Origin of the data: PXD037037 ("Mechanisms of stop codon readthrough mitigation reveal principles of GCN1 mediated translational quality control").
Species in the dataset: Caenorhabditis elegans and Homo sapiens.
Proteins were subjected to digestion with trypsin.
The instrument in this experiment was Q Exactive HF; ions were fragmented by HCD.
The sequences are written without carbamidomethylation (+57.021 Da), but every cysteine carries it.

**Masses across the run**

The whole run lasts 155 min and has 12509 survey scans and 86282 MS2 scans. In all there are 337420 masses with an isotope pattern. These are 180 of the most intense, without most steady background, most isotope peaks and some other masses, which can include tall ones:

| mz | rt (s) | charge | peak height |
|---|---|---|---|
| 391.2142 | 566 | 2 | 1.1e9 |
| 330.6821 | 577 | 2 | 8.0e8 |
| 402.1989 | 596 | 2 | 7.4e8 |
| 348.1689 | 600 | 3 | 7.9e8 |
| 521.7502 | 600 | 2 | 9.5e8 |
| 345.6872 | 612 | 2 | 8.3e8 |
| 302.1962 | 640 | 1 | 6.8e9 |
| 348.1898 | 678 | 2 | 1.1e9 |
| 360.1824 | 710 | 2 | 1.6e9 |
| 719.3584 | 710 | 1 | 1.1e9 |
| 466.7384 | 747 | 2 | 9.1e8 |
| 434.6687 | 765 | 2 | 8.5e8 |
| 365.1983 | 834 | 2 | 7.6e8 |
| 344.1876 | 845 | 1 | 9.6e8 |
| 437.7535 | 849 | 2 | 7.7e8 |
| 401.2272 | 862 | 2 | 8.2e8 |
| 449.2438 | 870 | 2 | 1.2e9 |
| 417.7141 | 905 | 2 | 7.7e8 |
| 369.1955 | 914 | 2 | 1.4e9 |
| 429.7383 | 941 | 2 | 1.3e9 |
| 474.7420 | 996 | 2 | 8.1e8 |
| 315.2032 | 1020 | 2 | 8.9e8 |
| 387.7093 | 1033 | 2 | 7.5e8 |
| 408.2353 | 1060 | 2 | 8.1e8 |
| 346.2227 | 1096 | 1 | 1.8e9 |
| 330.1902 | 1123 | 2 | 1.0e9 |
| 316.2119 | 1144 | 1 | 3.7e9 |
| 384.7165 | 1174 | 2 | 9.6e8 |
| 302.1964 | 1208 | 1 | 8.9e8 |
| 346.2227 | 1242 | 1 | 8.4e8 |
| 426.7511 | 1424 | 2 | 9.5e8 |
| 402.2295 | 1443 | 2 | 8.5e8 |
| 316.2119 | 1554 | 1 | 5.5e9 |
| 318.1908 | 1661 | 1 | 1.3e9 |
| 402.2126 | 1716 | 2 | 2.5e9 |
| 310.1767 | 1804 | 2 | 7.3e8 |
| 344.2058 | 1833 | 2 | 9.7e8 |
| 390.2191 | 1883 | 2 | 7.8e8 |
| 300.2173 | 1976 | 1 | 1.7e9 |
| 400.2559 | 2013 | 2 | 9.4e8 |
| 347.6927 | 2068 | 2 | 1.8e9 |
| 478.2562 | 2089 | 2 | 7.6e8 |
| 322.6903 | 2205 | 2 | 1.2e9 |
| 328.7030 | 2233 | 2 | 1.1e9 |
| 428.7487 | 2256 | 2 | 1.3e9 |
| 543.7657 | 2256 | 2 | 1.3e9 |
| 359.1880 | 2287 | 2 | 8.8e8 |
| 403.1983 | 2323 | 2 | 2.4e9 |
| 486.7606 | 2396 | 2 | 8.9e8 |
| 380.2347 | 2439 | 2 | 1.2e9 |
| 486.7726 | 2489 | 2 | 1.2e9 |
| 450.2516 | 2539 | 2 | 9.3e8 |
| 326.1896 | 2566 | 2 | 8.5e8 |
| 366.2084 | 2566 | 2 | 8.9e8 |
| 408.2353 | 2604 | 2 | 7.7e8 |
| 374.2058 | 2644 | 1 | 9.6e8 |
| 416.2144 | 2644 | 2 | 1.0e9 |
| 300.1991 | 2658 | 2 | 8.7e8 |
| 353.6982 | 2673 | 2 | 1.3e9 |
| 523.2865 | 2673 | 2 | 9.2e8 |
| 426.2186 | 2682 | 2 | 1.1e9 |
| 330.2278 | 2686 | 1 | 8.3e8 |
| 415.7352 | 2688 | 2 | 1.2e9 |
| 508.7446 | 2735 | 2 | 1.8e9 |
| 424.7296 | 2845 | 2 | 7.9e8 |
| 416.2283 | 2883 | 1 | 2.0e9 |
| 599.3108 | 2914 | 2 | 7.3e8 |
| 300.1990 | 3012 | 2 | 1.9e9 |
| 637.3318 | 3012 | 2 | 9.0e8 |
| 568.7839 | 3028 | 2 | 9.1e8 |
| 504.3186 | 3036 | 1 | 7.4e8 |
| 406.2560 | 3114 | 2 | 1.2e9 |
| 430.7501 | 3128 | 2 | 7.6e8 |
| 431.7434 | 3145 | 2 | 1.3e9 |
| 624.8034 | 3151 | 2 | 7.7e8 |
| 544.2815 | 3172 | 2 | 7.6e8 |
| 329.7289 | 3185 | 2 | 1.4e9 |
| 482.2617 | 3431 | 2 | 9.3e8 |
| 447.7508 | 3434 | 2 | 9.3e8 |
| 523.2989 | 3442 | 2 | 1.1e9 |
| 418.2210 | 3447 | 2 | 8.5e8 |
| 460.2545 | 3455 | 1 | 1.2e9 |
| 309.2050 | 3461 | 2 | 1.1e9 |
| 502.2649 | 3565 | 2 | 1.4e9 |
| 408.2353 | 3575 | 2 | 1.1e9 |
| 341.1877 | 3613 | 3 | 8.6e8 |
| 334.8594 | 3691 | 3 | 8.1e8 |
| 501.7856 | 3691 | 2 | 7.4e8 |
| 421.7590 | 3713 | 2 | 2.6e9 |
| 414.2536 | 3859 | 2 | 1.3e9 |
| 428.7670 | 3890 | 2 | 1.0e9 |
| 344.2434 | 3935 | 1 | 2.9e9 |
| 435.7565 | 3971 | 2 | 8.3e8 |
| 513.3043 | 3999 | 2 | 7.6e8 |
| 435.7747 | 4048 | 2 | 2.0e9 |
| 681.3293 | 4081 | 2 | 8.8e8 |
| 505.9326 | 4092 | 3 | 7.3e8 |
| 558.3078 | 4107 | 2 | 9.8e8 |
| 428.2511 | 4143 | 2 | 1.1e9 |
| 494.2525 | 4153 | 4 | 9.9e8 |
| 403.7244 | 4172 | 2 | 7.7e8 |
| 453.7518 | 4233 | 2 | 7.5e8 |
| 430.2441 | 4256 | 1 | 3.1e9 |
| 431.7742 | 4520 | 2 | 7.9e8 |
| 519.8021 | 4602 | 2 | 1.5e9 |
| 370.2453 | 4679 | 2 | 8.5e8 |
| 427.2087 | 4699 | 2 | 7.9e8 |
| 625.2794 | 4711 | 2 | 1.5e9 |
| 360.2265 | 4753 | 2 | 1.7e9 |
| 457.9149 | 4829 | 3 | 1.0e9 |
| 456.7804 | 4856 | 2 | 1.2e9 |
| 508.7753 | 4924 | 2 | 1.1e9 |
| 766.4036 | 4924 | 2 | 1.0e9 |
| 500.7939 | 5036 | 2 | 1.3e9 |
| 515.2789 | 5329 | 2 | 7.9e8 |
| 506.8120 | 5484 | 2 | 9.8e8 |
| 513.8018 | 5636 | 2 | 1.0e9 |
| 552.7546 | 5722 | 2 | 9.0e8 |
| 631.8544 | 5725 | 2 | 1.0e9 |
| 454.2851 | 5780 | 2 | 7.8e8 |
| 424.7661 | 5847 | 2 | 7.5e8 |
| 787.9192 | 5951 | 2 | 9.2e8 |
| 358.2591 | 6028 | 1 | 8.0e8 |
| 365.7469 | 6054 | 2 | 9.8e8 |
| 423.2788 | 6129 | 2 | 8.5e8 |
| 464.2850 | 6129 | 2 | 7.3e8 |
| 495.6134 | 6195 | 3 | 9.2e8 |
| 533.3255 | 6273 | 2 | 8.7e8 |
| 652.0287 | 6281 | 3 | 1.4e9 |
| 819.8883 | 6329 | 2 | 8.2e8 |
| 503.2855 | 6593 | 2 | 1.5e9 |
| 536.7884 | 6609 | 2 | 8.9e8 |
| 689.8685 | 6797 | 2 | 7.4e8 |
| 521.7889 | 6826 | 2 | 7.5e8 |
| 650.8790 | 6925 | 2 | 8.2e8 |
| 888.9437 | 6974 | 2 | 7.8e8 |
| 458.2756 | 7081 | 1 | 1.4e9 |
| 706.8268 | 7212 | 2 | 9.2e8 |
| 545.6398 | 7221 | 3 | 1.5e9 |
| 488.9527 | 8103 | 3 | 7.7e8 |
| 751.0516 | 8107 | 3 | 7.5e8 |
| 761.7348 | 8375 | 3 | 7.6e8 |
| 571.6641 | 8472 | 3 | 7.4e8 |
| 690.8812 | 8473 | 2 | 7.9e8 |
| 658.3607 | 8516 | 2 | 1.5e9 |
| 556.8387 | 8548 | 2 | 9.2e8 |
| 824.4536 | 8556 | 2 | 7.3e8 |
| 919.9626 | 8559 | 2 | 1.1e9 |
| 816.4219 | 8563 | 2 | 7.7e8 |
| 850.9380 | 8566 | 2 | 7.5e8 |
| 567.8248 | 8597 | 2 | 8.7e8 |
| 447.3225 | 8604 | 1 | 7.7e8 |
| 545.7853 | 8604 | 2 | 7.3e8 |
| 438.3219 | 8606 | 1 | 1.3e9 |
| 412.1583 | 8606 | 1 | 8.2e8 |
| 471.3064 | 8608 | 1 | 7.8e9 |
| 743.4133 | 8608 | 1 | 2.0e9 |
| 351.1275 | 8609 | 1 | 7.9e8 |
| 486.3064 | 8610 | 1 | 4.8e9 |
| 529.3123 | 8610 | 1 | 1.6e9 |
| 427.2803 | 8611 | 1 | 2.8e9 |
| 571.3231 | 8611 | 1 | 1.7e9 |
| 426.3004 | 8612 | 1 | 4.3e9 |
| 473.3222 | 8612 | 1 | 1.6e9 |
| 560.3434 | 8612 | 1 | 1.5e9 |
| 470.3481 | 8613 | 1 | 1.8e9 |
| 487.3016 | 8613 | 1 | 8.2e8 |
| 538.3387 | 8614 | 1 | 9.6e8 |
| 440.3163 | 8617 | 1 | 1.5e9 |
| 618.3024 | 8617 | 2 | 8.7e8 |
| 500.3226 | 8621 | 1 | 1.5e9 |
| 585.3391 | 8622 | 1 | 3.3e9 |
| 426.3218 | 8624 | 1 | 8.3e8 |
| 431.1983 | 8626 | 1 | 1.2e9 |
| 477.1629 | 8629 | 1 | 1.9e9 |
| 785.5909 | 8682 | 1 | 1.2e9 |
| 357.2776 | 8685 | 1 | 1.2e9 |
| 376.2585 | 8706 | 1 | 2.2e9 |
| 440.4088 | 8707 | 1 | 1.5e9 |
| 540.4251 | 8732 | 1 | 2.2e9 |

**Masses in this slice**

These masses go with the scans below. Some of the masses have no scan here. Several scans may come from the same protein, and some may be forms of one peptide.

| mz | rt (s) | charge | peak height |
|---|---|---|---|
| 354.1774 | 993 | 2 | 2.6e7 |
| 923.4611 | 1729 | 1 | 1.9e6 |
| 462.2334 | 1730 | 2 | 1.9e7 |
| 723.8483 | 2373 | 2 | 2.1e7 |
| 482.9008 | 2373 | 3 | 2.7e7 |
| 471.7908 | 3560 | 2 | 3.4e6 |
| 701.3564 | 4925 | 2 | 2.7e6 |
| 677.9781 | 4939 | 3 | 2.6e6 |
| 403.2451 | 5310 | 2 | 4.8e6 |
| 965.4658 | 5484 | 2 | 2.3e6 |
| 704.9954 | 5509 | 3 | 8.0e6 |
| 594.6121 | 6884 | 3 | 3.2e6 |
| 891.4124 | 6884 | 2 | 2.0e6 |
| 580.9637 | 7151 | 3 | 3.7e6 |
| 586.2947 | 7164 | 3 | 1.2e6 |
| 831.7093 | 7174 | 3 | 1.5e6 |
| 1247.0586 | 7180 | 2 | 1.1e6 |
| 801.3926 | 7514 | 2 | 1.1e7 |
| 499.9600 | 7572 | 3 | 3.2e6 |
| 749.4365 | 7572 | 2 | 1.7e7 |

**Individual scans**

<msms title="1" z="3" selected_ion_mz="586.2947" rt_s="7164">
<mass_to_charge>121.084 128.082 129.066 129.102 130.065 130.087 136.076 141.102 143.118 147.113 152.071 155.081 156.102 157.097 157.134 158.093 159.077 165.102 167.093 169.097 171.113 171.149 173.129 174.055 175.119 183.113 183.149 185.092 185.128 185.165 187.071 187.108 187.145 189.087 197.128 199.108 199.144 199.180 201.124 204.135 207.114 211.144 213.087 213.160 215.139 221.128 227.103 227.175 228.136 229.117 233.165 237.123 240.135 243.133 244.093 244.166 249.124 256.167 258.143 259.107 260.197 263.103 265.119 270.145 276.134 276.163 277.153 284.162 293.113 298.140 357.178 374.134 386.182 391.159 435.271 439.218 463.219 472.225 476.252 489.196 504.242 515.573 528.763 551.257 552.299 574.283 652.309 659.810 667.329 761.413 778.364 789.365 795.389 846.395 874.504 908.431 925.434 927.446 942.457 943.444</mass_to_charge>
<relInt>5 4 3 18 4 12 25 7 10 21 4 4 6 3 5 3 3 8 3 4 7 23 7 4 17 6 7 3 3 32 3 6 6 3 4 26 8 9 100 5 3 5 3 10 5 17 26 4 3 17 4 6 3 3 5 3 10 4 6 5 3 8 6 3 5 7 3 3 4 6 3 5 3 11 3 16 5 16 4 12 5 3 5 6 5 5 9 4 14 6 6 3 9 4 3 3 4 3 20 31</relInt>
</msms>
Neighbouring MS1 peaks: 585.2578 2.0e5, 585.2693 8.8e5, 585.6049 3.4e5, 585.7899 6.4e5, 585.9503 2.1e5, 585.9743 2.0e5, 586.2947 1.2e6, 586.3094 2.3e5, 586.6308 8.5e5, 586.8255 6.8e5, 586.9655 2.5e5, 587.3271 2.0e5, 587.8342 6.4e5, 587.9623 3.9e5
Proposed sequence: VIPEFDLPGHTSSW(ox)R
Confidence: favoured, 70%
From: Beta-hexosaminidase A (hex-1, Q22492), if the peptide is right
Explained peaks:
ion	m/z
y1-NH3	158.093
y1	175.119
a2	185.165
b2	213.160
y4^2+	276.134
y6-H2O^2+	386.182
y8-H2O^2+	463.219
y8^2+	472.225
y9^2+	528.763
y4	551.257
y5	652.309
y11^2+	659.810
y6	789.365
y7	846.395
y8-H2O	925.434
y8	943.444

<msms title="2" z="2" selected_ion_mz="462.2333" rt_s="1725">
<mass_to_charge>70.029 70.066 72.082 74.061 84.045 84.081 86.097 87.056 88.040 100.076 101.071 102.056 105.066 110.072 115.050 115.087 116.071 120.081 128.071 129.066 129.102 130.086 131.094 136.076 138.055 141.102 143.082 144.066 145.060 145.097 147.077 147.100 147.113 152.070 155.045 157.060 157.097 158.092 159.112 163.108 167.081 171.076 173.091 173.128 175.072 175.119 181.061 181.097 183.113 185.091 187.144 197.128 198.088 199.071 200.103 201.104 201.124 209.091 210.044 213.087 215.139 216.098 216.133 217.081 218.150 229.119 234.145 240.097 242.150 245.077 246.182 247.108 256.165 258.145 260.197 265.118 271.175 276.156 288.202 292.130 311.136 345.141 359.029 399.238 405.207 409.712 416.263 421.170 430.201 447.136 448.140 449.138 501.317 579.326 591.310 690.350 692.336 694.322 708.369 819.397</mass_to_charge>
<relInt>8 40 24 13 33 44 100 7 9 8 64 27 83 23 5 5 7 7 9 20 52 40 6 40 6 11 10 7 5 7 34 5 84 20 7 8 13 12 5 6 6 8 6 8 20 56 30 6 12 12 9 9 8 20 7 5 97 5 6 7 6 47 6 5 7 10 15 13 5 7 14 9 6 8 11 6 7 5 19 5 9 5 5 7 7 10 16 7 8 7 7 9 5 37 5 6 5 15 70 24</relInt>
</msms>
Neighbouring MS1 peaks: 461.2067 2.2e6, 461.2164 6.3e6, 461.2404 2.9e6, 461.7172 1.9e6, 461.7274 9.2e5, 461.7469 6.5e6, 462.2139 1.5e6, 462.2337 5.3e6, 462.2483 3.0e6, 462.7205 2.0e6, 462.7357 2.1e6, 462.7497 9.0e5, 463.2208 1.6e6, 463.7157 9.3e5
Proposed sequence: SQEYQIR
Confidence: secure, 98%
From: Beta-hexosaminidase A (hex-1, Q22492)
Explained peaks:
ion	m/z
E-H2O immonium	84.045
L/I immonium	86.097
Q immonium	101.071
E immonium	102.056
Y immonium	136.076
y1-NH3	158.092
y1	175.119
b2-H2O	198.088
b2-NH3	199.071
b2	216.098
y2-NH3	271.175
y2	288.202
b3	345.141
y3-NH3	399.238
y6-H2O^2+	409.712
y3	416.263
internal QEY	421.170
y4	579.326
y5	708.369
y6-NH3	819.397

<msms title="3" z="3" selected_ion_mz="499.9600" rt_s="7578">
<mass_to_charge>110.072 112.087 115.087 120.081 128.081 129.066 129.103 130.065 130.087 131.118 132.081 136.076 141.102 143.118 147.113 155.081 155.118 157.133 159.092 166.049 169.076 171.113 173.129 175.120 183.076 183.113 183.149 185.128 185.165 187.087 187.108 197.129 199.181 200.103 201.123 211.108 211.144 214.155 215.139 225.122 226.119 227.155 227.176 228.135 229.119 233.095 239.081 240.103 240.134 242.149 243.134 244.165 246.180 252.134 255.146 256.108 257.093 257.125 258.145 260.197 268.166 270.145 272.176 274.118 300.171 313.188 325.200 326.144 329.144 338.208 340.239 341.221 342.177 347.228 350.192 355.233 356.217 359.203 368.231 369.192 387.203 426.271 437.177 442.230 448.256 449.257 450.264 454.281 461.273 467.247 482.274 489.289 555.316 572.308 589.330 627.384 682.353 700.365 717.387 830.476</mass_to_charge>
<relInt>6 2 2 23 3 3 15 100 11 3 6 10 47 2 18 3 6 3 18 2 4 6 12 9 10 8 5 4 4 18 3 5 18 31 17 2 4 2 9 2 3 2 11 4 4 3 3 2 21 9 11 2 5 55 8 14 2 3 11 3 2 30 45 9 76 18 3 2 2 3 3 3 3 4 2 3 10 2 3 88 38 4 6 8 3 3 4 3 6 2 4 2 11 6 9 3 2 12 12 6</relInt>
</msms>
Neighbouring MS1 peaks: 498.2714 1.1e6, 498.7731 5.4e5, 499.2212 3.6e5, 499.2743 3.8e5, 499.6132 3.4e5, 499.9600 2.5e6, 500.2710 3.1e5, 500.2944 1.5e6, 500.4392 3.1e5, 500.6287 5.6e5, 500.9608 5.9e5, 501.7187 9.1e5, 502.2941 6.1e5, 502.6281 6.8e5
Proposed sequence: AQIIEILQQNTVK
Confidence: secure, 99%
From: DnaJ homolog dnj-20 (dnj-20, Q8MPX3)
Explained peaks:
ion	m/z
y1-H2O	129.103
y1-NH3	130.087
y1	147.113
b2-NH3	183.076
b2	200.103
y2	246.180
b3	313.188
y3	347.228
y6-H2O^2+	350.192
y6^2+	359.203
b4	426.271
y4	461.273
b5	555.316
y5-NH3	572.308
y5	589.330
y6-NH3	700.365
y6	717.387
y7	830.476

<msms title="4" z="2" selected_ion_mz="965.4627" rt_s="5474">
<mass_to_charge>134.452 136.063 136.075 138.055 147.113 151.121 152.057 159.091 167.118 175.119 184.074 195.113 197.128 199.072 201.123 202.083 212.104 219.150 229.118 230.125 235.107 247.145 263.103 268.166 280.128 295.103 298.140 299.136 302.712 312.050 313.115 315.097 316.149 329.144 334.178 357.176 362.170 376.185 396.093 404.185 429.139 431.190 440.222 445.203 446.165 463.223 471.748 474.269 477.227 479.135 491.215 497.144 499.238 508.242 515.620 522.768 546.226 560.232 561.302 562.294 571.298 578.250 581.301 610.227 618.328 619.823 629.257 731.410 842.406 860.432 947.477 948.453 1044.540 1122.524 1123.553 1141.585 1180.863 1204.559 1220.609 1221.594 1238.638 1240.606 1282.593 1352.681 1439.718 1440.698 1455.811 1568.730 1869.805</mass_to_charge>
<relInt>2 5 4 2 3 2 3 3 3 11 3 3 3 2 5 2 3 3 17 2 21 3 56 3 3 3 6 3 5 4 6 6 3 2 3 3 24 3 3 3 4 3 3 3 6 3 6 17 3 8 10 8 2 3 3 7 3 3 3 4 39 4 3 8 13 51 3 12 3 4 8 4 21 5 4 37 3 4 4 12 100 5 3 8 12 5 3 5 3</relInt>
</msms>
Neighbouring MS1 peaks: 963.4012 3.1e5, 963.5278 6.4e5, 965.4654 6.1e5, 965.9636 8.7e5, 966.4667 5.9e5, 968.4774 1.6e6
Proposed sequence: DFVESNPPPSELGSPTTR
Confidence: secure, 99%
From: CUP-5L (cup-5, Q8T666)
Explained peaks:
ion	m/z
internal PP-CO	167.118
y1	175.119
internal SN-H2O	184.074
internal PP	195.113
internal VE-CO	201.123
internal SN	202.083
internal NP	212.104
internal FV-CO	219.150
internal VE	229.118
a2	235.107
internal FV	247.145
b2	263.103
internal VES-H2O	298.140
internal SNP	299.136
internal VES	316.149
a3	334.178
b3	362.170
internal FVE	376.185
y4	474.269
b4	491.215
internal PPPSE	508.242
y10^2+	522.768
b5-H2O	560.232
y5	561.302
y11-H2O^2+	562.294
y11^2+	571.298
b5	578.250
y6	618.328
y12^2+	619.823
y7	731.410
y8	860.432
y9	947.477
y10	1044.540
y11-H2O	1123.553
y11	1141.585
y12-H2O	1220.609
y12-NH3	1221.594
y12	1238.638
y13	1352.681
y14	1439.718
y15	1568.730

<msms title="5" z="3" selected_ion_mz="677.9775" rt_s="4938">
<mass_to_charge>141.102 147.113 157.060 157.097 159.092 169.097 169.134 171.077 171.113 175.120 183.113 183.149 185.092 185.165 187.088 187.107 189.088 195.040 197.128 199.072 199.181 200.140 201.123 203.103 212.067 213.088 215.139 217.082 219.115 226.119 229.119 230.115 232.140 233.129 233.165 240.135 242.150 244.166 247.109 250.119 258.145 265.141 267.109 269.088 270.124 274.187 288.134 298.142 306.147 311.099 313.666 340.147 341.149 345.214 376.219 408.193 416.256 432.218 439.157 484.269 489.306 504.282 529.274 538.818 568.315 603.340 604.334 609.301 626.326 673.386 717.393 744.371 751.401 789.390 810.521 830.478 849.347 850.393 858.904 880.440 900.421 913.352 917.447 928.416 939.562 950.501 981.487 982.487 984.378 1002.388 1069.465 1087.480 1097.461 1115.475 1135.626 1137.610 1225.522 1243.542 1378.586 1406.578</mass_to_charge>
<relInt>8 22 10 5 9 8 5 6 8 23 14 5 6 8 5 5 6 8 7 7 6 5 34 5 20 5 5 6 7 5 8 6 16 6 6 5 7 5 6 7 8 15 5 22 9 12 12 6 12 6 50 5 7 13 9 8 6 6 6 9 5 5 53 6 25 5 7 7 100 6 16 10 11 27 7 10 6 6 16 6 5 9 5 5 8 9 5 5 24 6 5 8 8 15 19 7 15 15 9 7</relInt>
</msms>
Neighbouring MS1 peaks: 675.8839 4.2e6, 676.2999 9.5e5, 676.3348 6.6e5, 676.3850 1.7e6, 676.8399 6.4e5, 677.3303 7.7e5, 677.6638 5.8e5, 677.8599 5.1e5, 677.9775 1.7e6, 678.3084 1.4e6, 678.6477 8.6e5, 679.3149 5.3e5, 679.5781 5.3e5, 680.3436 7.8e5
Proposed sequence: EWNDDRDALQYPPAEGR
Confidence: secure, 99%
From: CUP-5L (cup-5, Q8T666)
Explained peaks:
ion	m/z
internal PA-CO	141.102
W immonium	159.092
internal PA	169.097
y1	175.120
y2	232.140
internal LQ	242.150
y5^2+	265.141
a2	288.134
internal PAE	298.142
y6^2+	313.666
y4	432.218
y5	529.274
y6-NH3	609.301
y6	626.326
y13^2+	744.371
y7	789.390
y15-NH3^2+	850.393
y15^2+	858.904
y8-NH3	900.421
b7-H2O	913.352
y8	917.447
b8-H2O	984.378
b8	1002.388
a9	1087.480
b9-H2O	1097.461
b9	1115.475
b10-H2O	1225.522
b10	1243.542
b11	1406.578

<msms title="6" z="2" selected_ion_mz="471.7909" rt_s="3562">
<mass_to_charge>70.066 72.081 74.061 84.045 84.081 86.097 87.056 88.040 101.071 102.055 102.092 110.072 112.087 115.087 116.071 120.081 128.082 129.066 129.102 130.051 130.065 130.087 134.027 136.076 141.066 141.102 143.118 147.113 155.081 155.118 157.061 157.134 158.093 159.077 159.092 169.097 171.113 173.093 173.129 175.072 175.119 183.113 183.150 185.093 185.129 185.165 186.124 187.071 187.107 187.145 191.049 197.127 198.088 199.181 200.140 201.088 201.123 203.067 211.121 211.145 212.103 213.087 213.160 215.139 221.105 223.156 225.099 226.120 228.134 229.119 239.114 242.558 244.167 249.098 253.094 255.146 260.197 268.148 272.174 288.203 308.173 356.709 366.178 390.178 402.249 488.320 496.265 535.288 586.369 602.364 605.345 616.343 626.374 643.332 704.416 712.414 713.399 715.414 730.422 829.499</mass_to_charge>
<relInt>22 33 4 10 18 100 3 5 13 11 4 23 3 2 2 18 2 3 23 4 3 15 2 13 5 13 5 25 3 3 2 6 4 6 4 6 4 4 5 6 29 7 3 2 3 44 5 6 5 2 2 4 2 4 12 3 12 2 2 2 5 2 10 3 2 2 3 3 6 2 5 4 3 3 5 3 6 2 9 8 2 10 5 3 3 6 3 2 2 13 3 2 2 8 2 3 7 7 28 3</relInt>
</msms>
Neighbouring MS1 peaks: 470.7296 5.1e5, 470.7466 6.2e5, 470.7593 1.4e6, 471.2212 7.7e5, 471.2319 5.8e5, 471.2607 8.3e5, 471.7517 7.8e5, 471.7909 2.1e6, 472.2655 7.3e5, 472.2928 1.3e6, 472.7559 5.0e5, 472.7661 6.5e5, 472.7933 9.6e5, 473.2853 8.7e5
Proposed sequence: LVQNSLIR
Confidence: secure, 99%
From: Probable urocanate hydratase (Y51H4A.7, Q9NAE2)
Explained peaks:
ion	m/z
V immonium	72.081
Q-NH3 immonium	84.045
L/I immonium	86.097
N immonium	87.056
Q immonium	101.071
R-NH3 immonium	112.087
y1-NH3	158.093
y1	175.119
a2	185.165
b2	213.160
y2	288.203
y6-H2O^2+	356.709
y4	488.320
y5	602.364
y6-H2O	712.414
y6-NH3	713.399
y6	730.422

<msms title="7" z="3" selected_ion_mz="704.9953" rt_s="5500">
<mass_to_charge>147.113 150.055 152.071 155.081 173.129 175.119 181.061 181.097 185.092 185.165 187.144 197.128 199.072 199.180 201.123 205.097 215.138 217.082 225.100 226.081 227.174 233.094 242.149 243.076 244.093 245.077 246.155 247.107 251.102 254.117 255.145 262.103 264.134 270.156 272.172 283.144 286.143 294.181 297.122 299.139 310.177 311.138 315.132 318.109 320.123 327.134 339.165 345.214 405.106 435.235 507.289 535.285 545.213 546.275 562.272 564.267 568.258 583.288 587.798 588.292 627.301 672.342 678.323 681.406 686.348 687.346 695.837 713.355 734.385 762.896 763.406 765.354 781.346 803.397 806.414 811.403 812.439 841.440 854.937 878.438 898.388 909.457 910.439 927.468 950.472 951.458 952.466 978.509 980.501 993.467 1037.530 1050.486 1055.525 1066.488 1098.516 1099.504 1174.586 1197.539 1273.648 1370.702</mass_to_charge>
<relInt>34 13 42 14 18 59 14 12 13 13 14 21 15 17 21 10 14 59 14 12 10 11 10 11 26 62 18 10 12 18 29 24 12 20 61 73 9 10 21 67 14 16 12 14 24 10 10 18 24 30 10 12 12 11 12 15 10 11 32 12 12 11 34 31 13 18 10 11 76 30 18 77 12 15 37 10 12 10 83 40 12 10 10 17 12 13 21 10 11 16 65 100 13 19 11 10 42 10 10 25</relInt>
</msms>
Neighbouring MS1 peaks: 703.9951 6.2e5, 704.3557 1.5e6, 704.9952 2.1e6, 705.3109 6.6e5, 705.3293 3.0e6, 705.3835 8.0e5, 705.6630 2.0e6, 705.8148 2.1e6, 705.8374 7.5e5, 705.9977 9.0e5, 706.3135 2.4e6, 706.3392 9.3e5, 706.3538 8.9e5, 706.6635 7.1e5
Proposed sequence: DECPSGPPVHGASEEYLLR
Confidence: secure, 99%
From: Beta-hexosaminidase A (hex-1, Q22492)
Explained peaks:
ion	m/z
y1	175.119
a2	217.082
b2	245.077
internal PPV	294.181
internal PSGP	339.165
b3	405.106
internal PSGPPV	535.285
y10^2+	587.798
y13^2+	734.385
y14^2+	762.896
y15^2+	806.414
y16^2+	854.937
y7	909.457
y8	980.501
y9	1037.530
y10	1174.586
y11	1273.648
y12	1370.702

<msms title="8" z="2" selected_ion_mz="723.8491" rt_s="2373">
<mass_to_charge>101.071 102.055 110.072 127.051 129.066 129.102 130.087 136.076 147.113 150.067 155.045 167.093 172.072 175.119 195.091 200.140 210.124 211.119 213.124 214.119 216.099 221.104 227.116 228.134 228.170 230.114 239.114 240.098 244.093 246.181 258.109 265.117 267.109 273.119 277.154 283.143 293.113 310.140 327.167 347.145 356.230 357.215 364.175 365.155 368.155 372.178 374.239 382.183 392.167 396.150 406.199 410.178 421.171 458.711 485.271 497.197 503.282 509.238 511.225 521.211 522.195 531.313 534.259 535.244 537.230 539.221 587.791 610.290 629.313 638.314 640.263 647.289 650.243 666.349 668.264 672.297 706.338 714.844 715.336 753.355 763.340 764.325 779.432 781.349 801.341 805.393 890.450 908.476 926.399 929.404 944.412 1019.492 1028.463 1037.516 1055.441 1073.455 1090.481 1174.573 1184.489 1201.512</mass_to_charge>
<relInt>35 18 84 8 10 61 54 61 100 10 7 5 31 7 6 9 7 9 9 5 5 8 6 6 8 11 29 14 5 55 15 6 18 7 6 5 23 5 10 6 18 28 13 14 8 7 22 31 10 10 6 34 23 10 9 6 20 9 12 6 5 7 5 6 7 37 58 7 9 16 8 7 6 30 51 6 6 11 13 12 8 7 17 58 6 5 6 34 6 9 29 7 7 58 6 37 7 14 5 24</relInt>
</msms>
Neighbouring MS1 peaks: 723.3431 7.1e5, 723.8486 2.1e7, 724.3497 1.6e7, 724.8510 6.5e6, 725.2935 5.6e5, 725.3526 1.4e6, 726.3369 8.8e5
Proposed sequence: GNTHEEIYEQVK
Confidence: secure, 99%
From: Beta-hexosaminidase A (hex-1, Q22492)
Explained peaks:
ion	m/z
Q immonium	101.071
E immonium	102.055
H immonium	110.072
y1-H2O	129.102
y1-NH3	130.087
Y immonium	136.076
y1	147.113
b2-NH3	155.045
b2	172.072
internal QV-CO	200.140
internal TH-CO	211.119
internal NT	216.099
internal TH-H2O	221.104
internal QV	228.134
y2-H2O	228.170
internal EQ-CO	230.114
internal TH	239.114
internal EQ-H2O	240.098
y2	246.181
internal EQ	258.109
internal YE-CO	265.117
internal HE	267.109
b3	273.119
internal IY	277.154
internal YE	293.113
y3-H2O	356.230
y3-NH3	357.215
internal THE	368.155
internal EEI	372.178
y3	374.239
a4	382.183
b4-H2O	392.167
internal HEE	396.150
internal EIY	406.199
b4	410.178
internal YEQ	421.171
y4-H2O	485.271
internal THEE	497.197
y4	503.282
internal HEEI	509.238
a5	511.225
b5-H2O	521.211
b5-NH3	522.195
internal IYEQ	534.259
internal EEIY	535.244
b9^2+	537.230
b5	539.221
y9^2+	587.791
y10-H2O^2+	629.313
y10^2+	638.314
y5	666.349
b6	668.264
p-H2O^2+	714.844
p-NH3^2+	715.336
a7	753.355
b7-H2O	763.340
b7-NH3	764.325
y6	779.432
b7	781.349
y7	908.476
b8-H2O	926.399
b8	944.412
y8	1037.516
b9-H2O	1055.441
b9	1073.455
y9	1174.573
b10-NH3	1184.489
b10	1201.512

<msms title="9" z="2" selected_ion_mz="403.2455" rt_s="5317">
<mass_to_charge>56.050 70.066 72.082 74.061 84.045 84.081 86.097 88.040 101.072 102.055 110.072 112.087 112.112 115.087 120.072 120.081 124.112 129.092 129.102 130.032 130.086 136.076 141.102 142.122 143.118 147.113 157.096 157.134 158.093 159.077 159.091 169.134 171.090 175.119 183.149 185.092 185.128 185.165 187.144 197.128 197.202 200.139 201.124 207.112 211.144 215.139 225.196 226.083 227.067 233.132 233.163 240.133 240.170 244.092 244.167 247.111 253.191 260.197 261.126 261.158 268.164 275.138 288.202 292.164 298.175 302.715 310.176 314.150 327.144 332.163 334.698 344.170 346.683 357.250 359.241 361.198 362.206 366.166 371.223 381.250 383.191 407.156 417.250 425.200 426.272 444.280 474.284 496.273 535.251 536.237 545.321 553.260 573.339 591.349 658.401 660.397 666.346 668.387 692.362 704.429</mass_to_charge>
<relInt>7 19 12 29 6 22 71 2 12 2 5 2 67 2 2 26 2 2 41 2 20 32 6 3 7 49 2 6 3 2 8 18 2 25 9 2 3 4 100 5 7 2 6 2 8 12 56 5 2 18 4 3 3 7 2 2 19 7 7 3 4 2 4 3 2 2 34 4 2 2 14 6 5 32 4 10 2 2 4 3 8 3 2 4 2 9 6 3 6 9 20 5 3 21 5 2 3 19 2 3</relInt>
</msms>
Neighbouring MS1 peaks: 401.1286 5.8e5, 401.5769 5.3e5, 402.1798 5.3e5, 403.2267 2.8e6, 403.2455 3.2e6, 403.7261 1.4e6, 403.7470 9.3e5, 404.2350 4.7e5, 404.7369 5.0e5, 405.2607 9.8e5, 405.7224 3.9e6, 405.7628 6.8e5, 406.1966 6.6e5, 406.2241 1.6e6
Proposed sequence: TLFSPLK
Confidence: secure, 99%
From: Tetraspanin family protein (CELE_M60.6, Q9GYM6)
Explained peaks:
ion	m/z
P immonium	70.066
a1	74.061
K-NH3 immonium	84.081
L/I immonium	86.097
F immonium	120.081
y1-H2O	129.102
y1-NH3	130.086
y1	147.113
a2	187.144
b2-H2O	197.128
b2	215.139
y2	260.197
internal SPL	298.175
internal FSP-H2O	314.150
internal FSP	332.163
y3	357.250
b3	362.206
y4-H2O	426.272
y4	444.280
y5-H2O	573.339
y5	591.349
y6	704.429

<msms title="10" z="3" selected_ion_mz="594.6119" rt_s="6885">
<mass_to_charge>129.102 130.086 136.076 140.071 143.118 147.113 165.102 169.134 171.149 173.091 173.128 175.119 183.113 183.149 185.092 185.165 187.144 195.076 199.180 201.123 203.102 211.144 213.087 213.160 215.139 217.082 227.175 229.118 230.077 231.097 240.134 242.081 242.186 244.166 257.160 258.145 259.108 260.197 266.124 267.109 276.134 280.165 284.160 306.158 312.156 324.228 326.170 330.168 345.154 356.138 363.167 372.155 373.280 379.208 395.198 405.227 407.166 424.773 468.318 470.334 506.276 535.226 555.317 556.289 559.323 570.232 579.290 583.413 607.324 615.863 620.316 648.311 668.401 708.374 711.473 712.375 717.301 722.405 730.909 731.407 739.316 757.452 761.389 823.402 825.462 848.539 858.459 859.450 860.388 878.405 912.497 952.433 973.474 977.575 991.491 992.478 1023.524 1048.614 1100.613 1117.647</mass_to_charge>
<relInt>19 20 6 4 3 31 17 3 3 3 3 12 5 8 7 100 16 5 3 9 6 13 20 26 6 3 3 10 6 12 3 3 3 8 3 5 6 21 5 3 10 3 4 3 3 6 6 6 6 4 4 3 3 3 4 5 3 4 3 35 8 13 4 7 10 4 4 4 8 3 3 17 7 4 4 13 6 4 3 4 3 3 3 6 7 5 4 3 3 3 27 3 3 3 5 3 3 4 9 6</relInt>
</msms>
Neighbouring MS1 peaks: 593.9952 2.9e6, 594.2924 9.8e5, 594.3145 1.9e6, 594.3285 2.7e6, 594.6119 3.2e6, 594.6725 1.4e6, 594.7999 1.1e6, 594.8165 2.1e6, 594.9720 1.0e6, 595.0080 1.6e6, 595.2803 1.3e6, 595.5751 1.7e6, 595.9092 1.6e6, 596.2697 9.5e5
Proposed sequence: MSHVDFLEDTTTVMR
Confidence: probable, 90%
From: CUP-5L (cup-5, Q8T666)
Explained peaks:
ion	m/z
y1	175.119
y2	306.158
b3	356.138
y3	405.227
y4	506.276
b5	570.232
y5	607.324
y6	708.374
b6	717.301
y7	823.402
y8	952.433

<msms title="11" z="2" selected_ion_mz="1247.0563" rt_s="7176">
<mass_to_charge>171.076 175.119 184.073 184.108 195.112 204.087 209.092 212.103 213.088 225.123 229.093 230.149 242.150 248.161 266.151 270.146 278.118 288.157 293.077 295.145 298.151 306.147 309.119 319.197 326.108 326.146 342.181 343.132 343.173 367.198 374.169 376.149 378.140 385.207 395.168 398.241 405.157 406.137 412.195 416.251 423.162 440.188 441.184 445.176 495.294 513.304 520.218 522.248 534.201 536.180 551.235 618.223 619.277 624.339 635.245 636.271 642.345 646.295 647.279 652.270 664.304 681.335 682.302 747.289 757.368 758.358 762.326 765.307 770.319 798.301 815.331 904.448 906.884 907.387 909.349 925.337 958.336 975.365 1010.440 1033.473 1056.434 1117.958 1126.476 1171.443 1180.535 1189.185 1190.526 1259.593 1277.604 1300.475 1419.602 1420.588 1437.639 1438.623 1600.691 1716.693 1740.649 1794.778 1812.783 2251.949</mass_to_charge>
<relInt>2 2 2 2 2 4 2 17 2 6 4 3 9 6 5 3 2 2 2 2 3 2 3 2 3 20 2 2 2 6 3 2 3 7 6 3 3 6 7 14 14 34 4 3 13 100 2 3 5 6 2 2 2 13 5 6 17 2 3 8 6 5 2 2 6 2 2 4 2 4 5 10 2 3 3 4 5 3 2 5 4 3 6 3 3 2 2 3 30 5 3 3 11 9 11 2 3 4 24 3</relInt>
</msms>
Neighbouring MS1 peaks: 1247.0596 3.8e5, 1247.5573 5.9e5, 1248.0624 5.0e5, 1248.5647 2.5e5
Proposed sequence: IQPNNNPDYCPFEFDEPPATK
Confidence: secure, 99%
From: Beta-hexosaminidase A (hex-1, Q22492)
Explained peaks:
ion	m/z
internal PN-CO	184.108
internal PP	195.112
internal PN	212.103
internal PD	213.088
b2-NH3	225.123
internal NN	229.093
y2-H2O	230.149
b2	242.150
y2	248.161
internal PPA	266.151
internal PAT	270.146
y3	319.197
internal PNN	326.146
internal PPAT	367.198
internal PFE	374.169
internal PDY	376.149
y4-H2O	398.241
internal CPF	405.157
y4	416.251
internal PNNN	440.188
y5-H2O	495.294
y5	513.304
internal CPFE	534.201
internal PDYC	536.180
y6-H2O	624.339
internal PFEFD	636.271
y6	642.345
internal PNNNPD	652.270
b6-NH3	664.304
b6	681.335
y7	757.368
internal PFEFDE	765.307
y8	904.448
y15^2+	906.884
y15^2+ 13C	907.387
y9	1033.473
y19-NH3^2+	1117.958
y19^2+	1126.476
y10	1180.535
y20^2+	1190.526
y11-H2O	1259.593
y11	1277.604
y12-H2O	1419.602
y12-NH3	1420.588
y12	1437.639
y13	1600.691
y15-H2O	1794.778
y15	1812.783
y19	2251.949

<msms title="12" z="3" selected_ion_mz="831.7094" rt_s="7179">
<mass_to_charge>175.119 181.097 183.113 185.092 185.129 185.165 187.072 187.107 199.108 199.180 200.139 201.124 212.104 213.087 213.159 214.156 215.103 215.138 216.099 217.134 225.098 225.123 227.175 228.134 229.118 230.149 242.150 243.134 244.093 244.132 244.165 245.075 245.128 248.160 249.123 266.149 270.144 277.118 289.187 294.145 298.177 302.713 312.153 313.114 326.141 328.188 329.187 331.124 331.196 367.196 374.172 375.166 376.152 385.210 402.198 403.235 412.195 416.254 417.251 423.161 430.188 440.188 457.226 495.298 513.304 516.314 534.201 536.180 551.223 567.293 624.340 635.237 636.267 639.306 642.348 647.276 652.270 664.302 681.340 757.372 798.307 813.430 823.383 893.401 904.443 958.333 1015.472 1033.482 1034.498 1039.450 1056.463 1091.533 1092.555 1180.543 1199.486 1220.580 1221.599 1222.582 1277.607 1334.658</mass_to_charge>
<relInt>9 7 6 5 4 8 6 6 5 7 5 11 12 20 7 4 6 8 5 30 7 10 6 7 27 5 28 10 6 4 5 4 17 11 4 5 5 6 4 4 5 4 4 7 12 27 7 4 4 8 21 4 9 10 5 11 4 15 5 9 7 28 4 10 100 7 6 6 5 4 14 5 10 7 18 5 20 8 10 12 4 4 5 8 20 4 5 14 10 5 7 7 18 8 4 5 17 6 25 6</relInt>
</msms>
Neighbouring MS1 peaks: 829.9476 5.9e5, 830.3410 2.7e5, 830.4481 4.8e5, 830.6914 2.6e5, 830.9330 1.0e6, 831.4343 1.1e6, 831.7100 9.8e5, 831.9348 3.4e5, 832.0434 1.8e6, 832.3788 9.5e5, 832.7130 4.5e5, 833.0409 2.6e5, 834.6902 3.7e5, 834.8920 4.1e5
The same neutral mass as scan 11, at another charge and at about the same time. Shared peaks include scan 11's y4, y5, y6, y7, y8, y9, y10 and y11.
Proposed sequence: IQPNNNPDYCPFEFDEPPATK
Confidence: secure, 99%
From: Beta-hexosaminidase A (hex-1, Q22492)
Explained peaks:
ion	m/z
a2	214.156
b2-NH3	225.123
y2-H2O	230.149
b2	242.150
y2	248.160
internal PPA	266.149
internal PAT	270.144
internal PPAT	367.196
internal PFE	374.172
internal PDY	376.152
y4	416.254
internal PNNN	440.188
y5-H2O	495.298
y5	513.304
internal CPFE	534.201
internal PDYC	536.180
b5	567.293
y6-H2O	624.340
internal PFEFD	636.267
y11^2+	639.306
y6	642.348
internal PNNNPD	652.270
b6-NH3	664.302
b6	681.340
y7	757.372
b8	893.401
y8	904.443
y9-H2O	1015.472
y9	1033.482
b9-NH3	1039.450
b9	1056.463
y10	1180.543
b10-NH3	1199.486
y11	1277.607

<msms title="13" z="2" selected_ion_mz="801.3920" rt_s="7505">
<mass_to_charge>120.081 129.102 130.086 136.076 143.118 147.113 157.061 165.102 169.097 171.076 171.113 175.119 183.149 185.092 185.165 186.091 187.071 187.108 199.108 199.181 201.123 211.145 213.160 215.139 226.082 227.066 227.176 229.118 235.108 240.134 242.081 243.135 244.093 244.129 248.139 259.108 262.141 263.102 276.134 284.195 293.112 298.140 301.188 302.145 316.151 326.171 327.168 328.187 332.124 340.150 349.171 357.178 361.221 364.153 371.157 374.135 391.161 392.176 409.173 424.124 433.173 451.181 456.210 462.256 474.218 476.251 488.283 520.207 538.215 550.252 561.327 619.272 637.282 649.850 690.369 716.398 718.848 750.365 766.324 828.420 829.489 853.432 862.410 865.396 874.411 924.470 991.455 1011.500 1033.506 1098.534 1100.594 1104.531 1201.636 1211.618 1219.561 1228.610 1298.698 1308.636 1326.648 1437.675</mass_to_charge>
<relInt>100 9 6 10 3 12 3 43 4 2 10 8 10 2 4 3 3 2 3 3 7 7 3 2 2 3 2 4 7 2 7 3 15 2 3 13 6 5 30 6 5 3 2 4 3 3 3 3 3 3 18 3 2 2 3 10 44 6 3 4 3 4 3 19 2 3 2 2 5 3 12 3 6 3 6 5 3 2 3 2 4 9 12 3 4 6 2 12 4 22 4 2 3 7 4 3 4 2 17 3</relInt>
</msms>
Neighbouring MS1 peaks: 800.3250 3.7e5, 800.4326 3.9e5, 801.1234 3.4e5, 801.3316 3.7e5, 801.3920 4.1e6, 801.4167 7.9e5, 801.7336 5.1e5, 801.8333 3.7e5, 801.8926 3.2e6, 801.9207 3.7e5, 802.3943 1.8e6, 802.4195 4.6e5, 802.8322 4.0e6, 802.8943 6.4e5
Proposed sequence: FQDLSSAYEVLSDK
Confidence: secure, 99%
From: DnaJ homolog dnj-20 (dnj-20, Q8MPX3)
Explained peaks:
ion	m/z
F immonium	120.081
y1-H2O	129.102
y1-NH3	130.086
Y immonium	136.076
y1	147.113
internal VL-CO	185.165
internal LS	201.123
internal VL	213.160
internal DL	229.118
internal AY	235.108
internal QD	244.093
y2-H2O	244.129
a2	248.139
b2-NH3	259.108
y2	262.141
b2	276.134
internal YE	293.112
internal DLS-H2O	298.140
internal DLS	316.151
y3	349.171
internal QDL	357.178
internal AYE	364.153
b3-NH3	374.135
b3	391.161
internal SSAY	409.173
internal SAYE	451.181
y4	462.256
y5	561.327
y6	690.369
y13-H2O^2+	718.848
y7	853.432
y8	924.470
y9	1011.500
y10	1098.534
y11	1211.618
y12-H2O	1308.636
y12	1326.648
Further peaks fit a co-eluting peptide: AVLVDLEPGTMDSVR, charge 2, m/z 801.42; its peaks: b2 171.113, y1 175.119, b3 284.195, y3 361.221, y4 476.251, y8 862.410, y9 991.455, y10 1104.531, y11 1219.561

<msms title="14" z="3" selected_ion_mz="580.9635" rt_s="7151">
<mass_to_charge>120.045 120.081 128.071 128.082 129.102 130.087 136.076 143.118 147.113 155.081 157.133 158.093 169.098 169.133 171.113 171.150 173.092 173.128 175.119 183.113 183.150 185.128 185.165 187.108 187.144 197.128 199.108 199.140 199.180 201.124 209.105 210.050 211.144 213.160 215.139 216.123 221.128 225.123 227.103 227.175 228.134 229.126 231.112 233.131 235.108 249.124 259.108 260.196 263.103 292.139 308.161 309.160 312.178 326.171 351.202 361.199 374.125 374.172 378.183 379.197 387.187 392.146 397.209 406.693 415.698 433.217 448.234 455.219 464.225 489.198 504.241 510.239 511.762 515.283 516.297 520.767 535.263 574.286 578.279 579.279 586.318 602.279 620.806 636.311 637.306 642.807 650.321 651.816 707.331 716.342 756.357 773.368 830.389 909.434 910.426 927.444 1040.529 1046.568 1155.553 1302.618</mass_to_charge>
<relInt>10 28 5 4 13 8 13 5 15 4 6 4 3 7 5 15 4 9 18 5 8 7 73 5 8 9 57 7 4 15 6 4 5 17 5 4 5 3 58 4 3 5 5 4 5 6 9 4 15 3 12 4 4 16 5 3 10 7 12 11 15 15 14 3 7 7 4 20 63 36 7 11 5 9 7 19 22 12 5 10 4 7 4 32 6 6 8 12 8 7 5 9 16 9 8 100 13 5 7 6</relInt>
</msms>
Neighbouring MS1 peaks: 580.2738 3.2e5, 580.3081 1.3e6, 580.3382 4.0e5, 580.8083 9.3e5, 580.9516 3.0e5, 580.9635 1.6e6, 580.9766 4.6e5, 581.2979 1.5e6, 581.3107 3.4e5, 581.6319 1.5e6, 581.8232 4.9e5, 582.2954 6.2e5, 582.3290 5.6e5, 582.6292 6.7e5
Proposed sequence: VIPEFDLPGHTSSWR
Confidence: secure, 99%
From: Beta-hexosaminidase A (hex-1, Q22492)
Explained peaks:
ion	m/z
F immonium	120.081
internal PG	155.081
y1-NH3	158.093
y1	175.119
internal IP-CO	183.150
a2	185.165
internal PE-CO	199.108
internal IP	211.144
b2	213.160
internal PE	227.103
internal FD-CO	235.108
internal FD	263.103
internal PGH	292.139
internal DLP	326.171
y2	361.199
internal PEF	374.172
y6-H2O^2+	378.183
y6^2+	387.187
internal EFD	392.146
y7-H2O^2+	406.693
y7^2+	415.698
y3	448.234
y8-H2O^2+	455.219
y8^2+	464.225
internal PEFD	489.198
y9-H2O^2+	511.762
y9^2+	520.767
y4	535.263
y10^2+	578.279
b5	586.318
internal PEFDL	602.279
y5	636.311
y11-H2O^2+	642.807
y11^2+	651.816
y12-H2O^2+	707.331
y12^2+	716.342
y6	773.368
y7	830.389
y8-H2O	909.434
y8-NH3	910.426
y8	927.444
y9	1040.529
y10	1155.553
y11	1302.618

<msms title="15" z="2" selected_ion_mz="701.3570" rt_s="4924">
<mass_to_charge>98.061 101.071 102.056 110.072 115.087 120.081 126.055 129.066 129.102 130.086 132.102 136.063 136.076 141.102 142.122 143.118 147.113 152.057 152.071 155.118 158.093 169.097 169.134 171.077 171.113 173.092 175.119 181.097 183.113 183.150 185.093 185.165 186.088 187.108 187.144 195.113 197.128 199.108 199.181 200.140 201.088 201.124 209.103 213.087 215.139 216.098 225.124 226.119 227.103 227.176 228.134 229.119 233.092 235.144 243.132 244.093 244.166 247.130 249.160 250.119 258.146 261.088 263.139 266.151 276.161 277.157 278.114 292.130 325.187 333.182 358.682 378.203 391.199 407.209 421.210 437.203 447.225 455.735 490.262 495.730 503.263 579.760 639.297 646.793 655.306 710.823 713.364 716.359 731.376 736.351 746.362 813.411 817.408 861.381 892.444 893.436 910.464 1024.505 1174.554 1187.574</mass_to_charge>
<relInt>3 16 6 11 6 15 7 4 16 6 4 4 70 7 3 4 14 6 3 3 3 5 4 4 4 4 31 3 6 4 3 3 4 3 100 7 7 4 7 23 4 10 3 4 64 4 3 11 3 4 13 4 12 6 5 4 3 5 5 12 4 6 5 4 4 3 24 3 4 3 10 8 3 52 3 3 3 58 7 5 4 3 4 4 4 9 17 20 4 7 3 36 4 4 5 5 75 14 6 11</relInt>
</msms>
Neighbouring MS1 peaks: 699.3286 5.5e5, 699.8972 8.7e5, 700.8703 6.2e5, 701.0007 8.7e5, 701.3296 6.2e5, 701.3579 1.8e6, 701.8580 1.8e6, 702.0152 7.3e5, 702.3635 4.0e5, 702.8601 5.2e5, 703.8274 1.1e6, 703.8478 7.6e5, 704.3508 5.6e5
Proposed sequence: TIYNPPPELSDR
Confidence: secure, 99%
From: Cell junction protein VAB-9 (vab-9, G5ED30)
Explained peaks:
ion	m/z
E immonium	102.056
Y immonium	136.076
y1-NH3	158.093
y1	175.119
internal LS-H2O	183.113
a2	187.144
internal PP	195.113
b2-H2O	197.128
internal PE-CO	199.108
internal LS	201.124
b2	215.139
internal EL-H2O	225.124
internal PE	227.103
internal EL	243.132
internal IY-CO	249.160
internal YN-CO	250.119
internal IY	277.157
internal YN	278.114
y6^2+	358.682
b3	378.203
internal IYN	391.199
y7^2+	407.209
internal PPPE	421.210
y8-NH3^2+	447.225
y8^2+	455.735
y4	490.262
internal PPELSD	639.297
y6	716.359
y7	813.411
y8-H2O	892.444
y8-NH3	893.436
y8	910.464
y9	1024.505
y10	1187.574

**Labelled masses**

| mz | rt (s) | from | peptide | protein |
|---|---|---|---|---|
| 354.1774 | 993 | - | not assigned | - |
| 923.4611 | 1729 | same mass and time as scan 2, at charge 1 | SQEYQIR | hex-1 |
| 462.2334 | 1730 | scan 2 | SQEYQIR | hex-1 |
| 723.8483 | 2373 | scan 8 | GNTHEEIYEQVK | hex-1 |
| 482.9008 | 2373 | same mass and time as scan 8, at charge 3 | GNTHEEIYEQVK | hex-1 |
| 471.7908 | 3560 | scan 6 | LVQNSLIR | Y51H4A.7 |
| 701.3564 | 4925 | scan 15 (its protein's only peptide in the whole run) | TIYNPPPELSDR | vab-9 (rests on one peptide) |
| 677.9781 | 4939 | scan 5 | EWNDDRDALQYPPAEGR | cup-5 |
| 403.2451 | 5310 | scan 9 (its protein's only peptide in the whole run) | TLFSPLK | Tetraspanin family protein (Q9GYM6) (rests on one peptide) |
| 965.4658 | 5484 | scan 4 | DFVESNPPPSELGSPTTR | cup-5 |
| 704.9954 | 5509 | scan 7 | DECPSGPPVHGASEEYLLR | hex-1 |
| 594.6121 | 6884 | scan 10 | MSHVDFLEDTTTVMR | cup-5 |
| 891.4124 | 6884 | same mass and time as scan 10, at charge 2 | MSHVDFLEDTTTVMR | cup-5 |
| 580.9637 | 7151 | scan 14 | VIPEFDLPGHTSSWR | hex-1 |
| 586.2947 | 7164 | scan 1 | VIPEFDLPGHTSSW(ox)R (uncertain) | hex-1, if the peptide is right |
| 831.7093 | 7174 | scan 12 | IQPNNNPDYCPFEFDEPPATK | hex-1 |
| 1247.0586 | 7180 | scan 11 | IQPNNNPDYCPFEFDEPPATK | hex-1 |
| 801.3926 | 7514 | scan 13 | FQDLSSAYEVLSDK | dnj-20 |
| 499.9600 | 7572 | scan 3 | AQIIEILQQNTVK | dnj-20 |
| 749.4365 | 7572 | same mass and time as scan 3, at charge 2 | AQIIEILQQNTVK | dnj-20 |

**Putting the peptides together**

- Scans 2, 7, 8, 11, 12 and 14: 5 peptides of Beta-hexosaminidase A (hex-1, Q22492). These scans cover residues 103-121, 154-160, 255-269, 400-411 and 532-552 of its 555 residues. Scan 1 may belong here too.
- Scans 3 and 13: 2 peptides of DnaJ homolog dnj-20 (dnj-20, Q8MPX3). These scans cover residues 66-79 and 336-348 of its 355 residues.
- Scans 4, 5 and 10: 3 peptides of CUP-5L (cup-5, Q8T666). These scans cover residues 96-110, 116-132 and 575-592 of its 668 residues.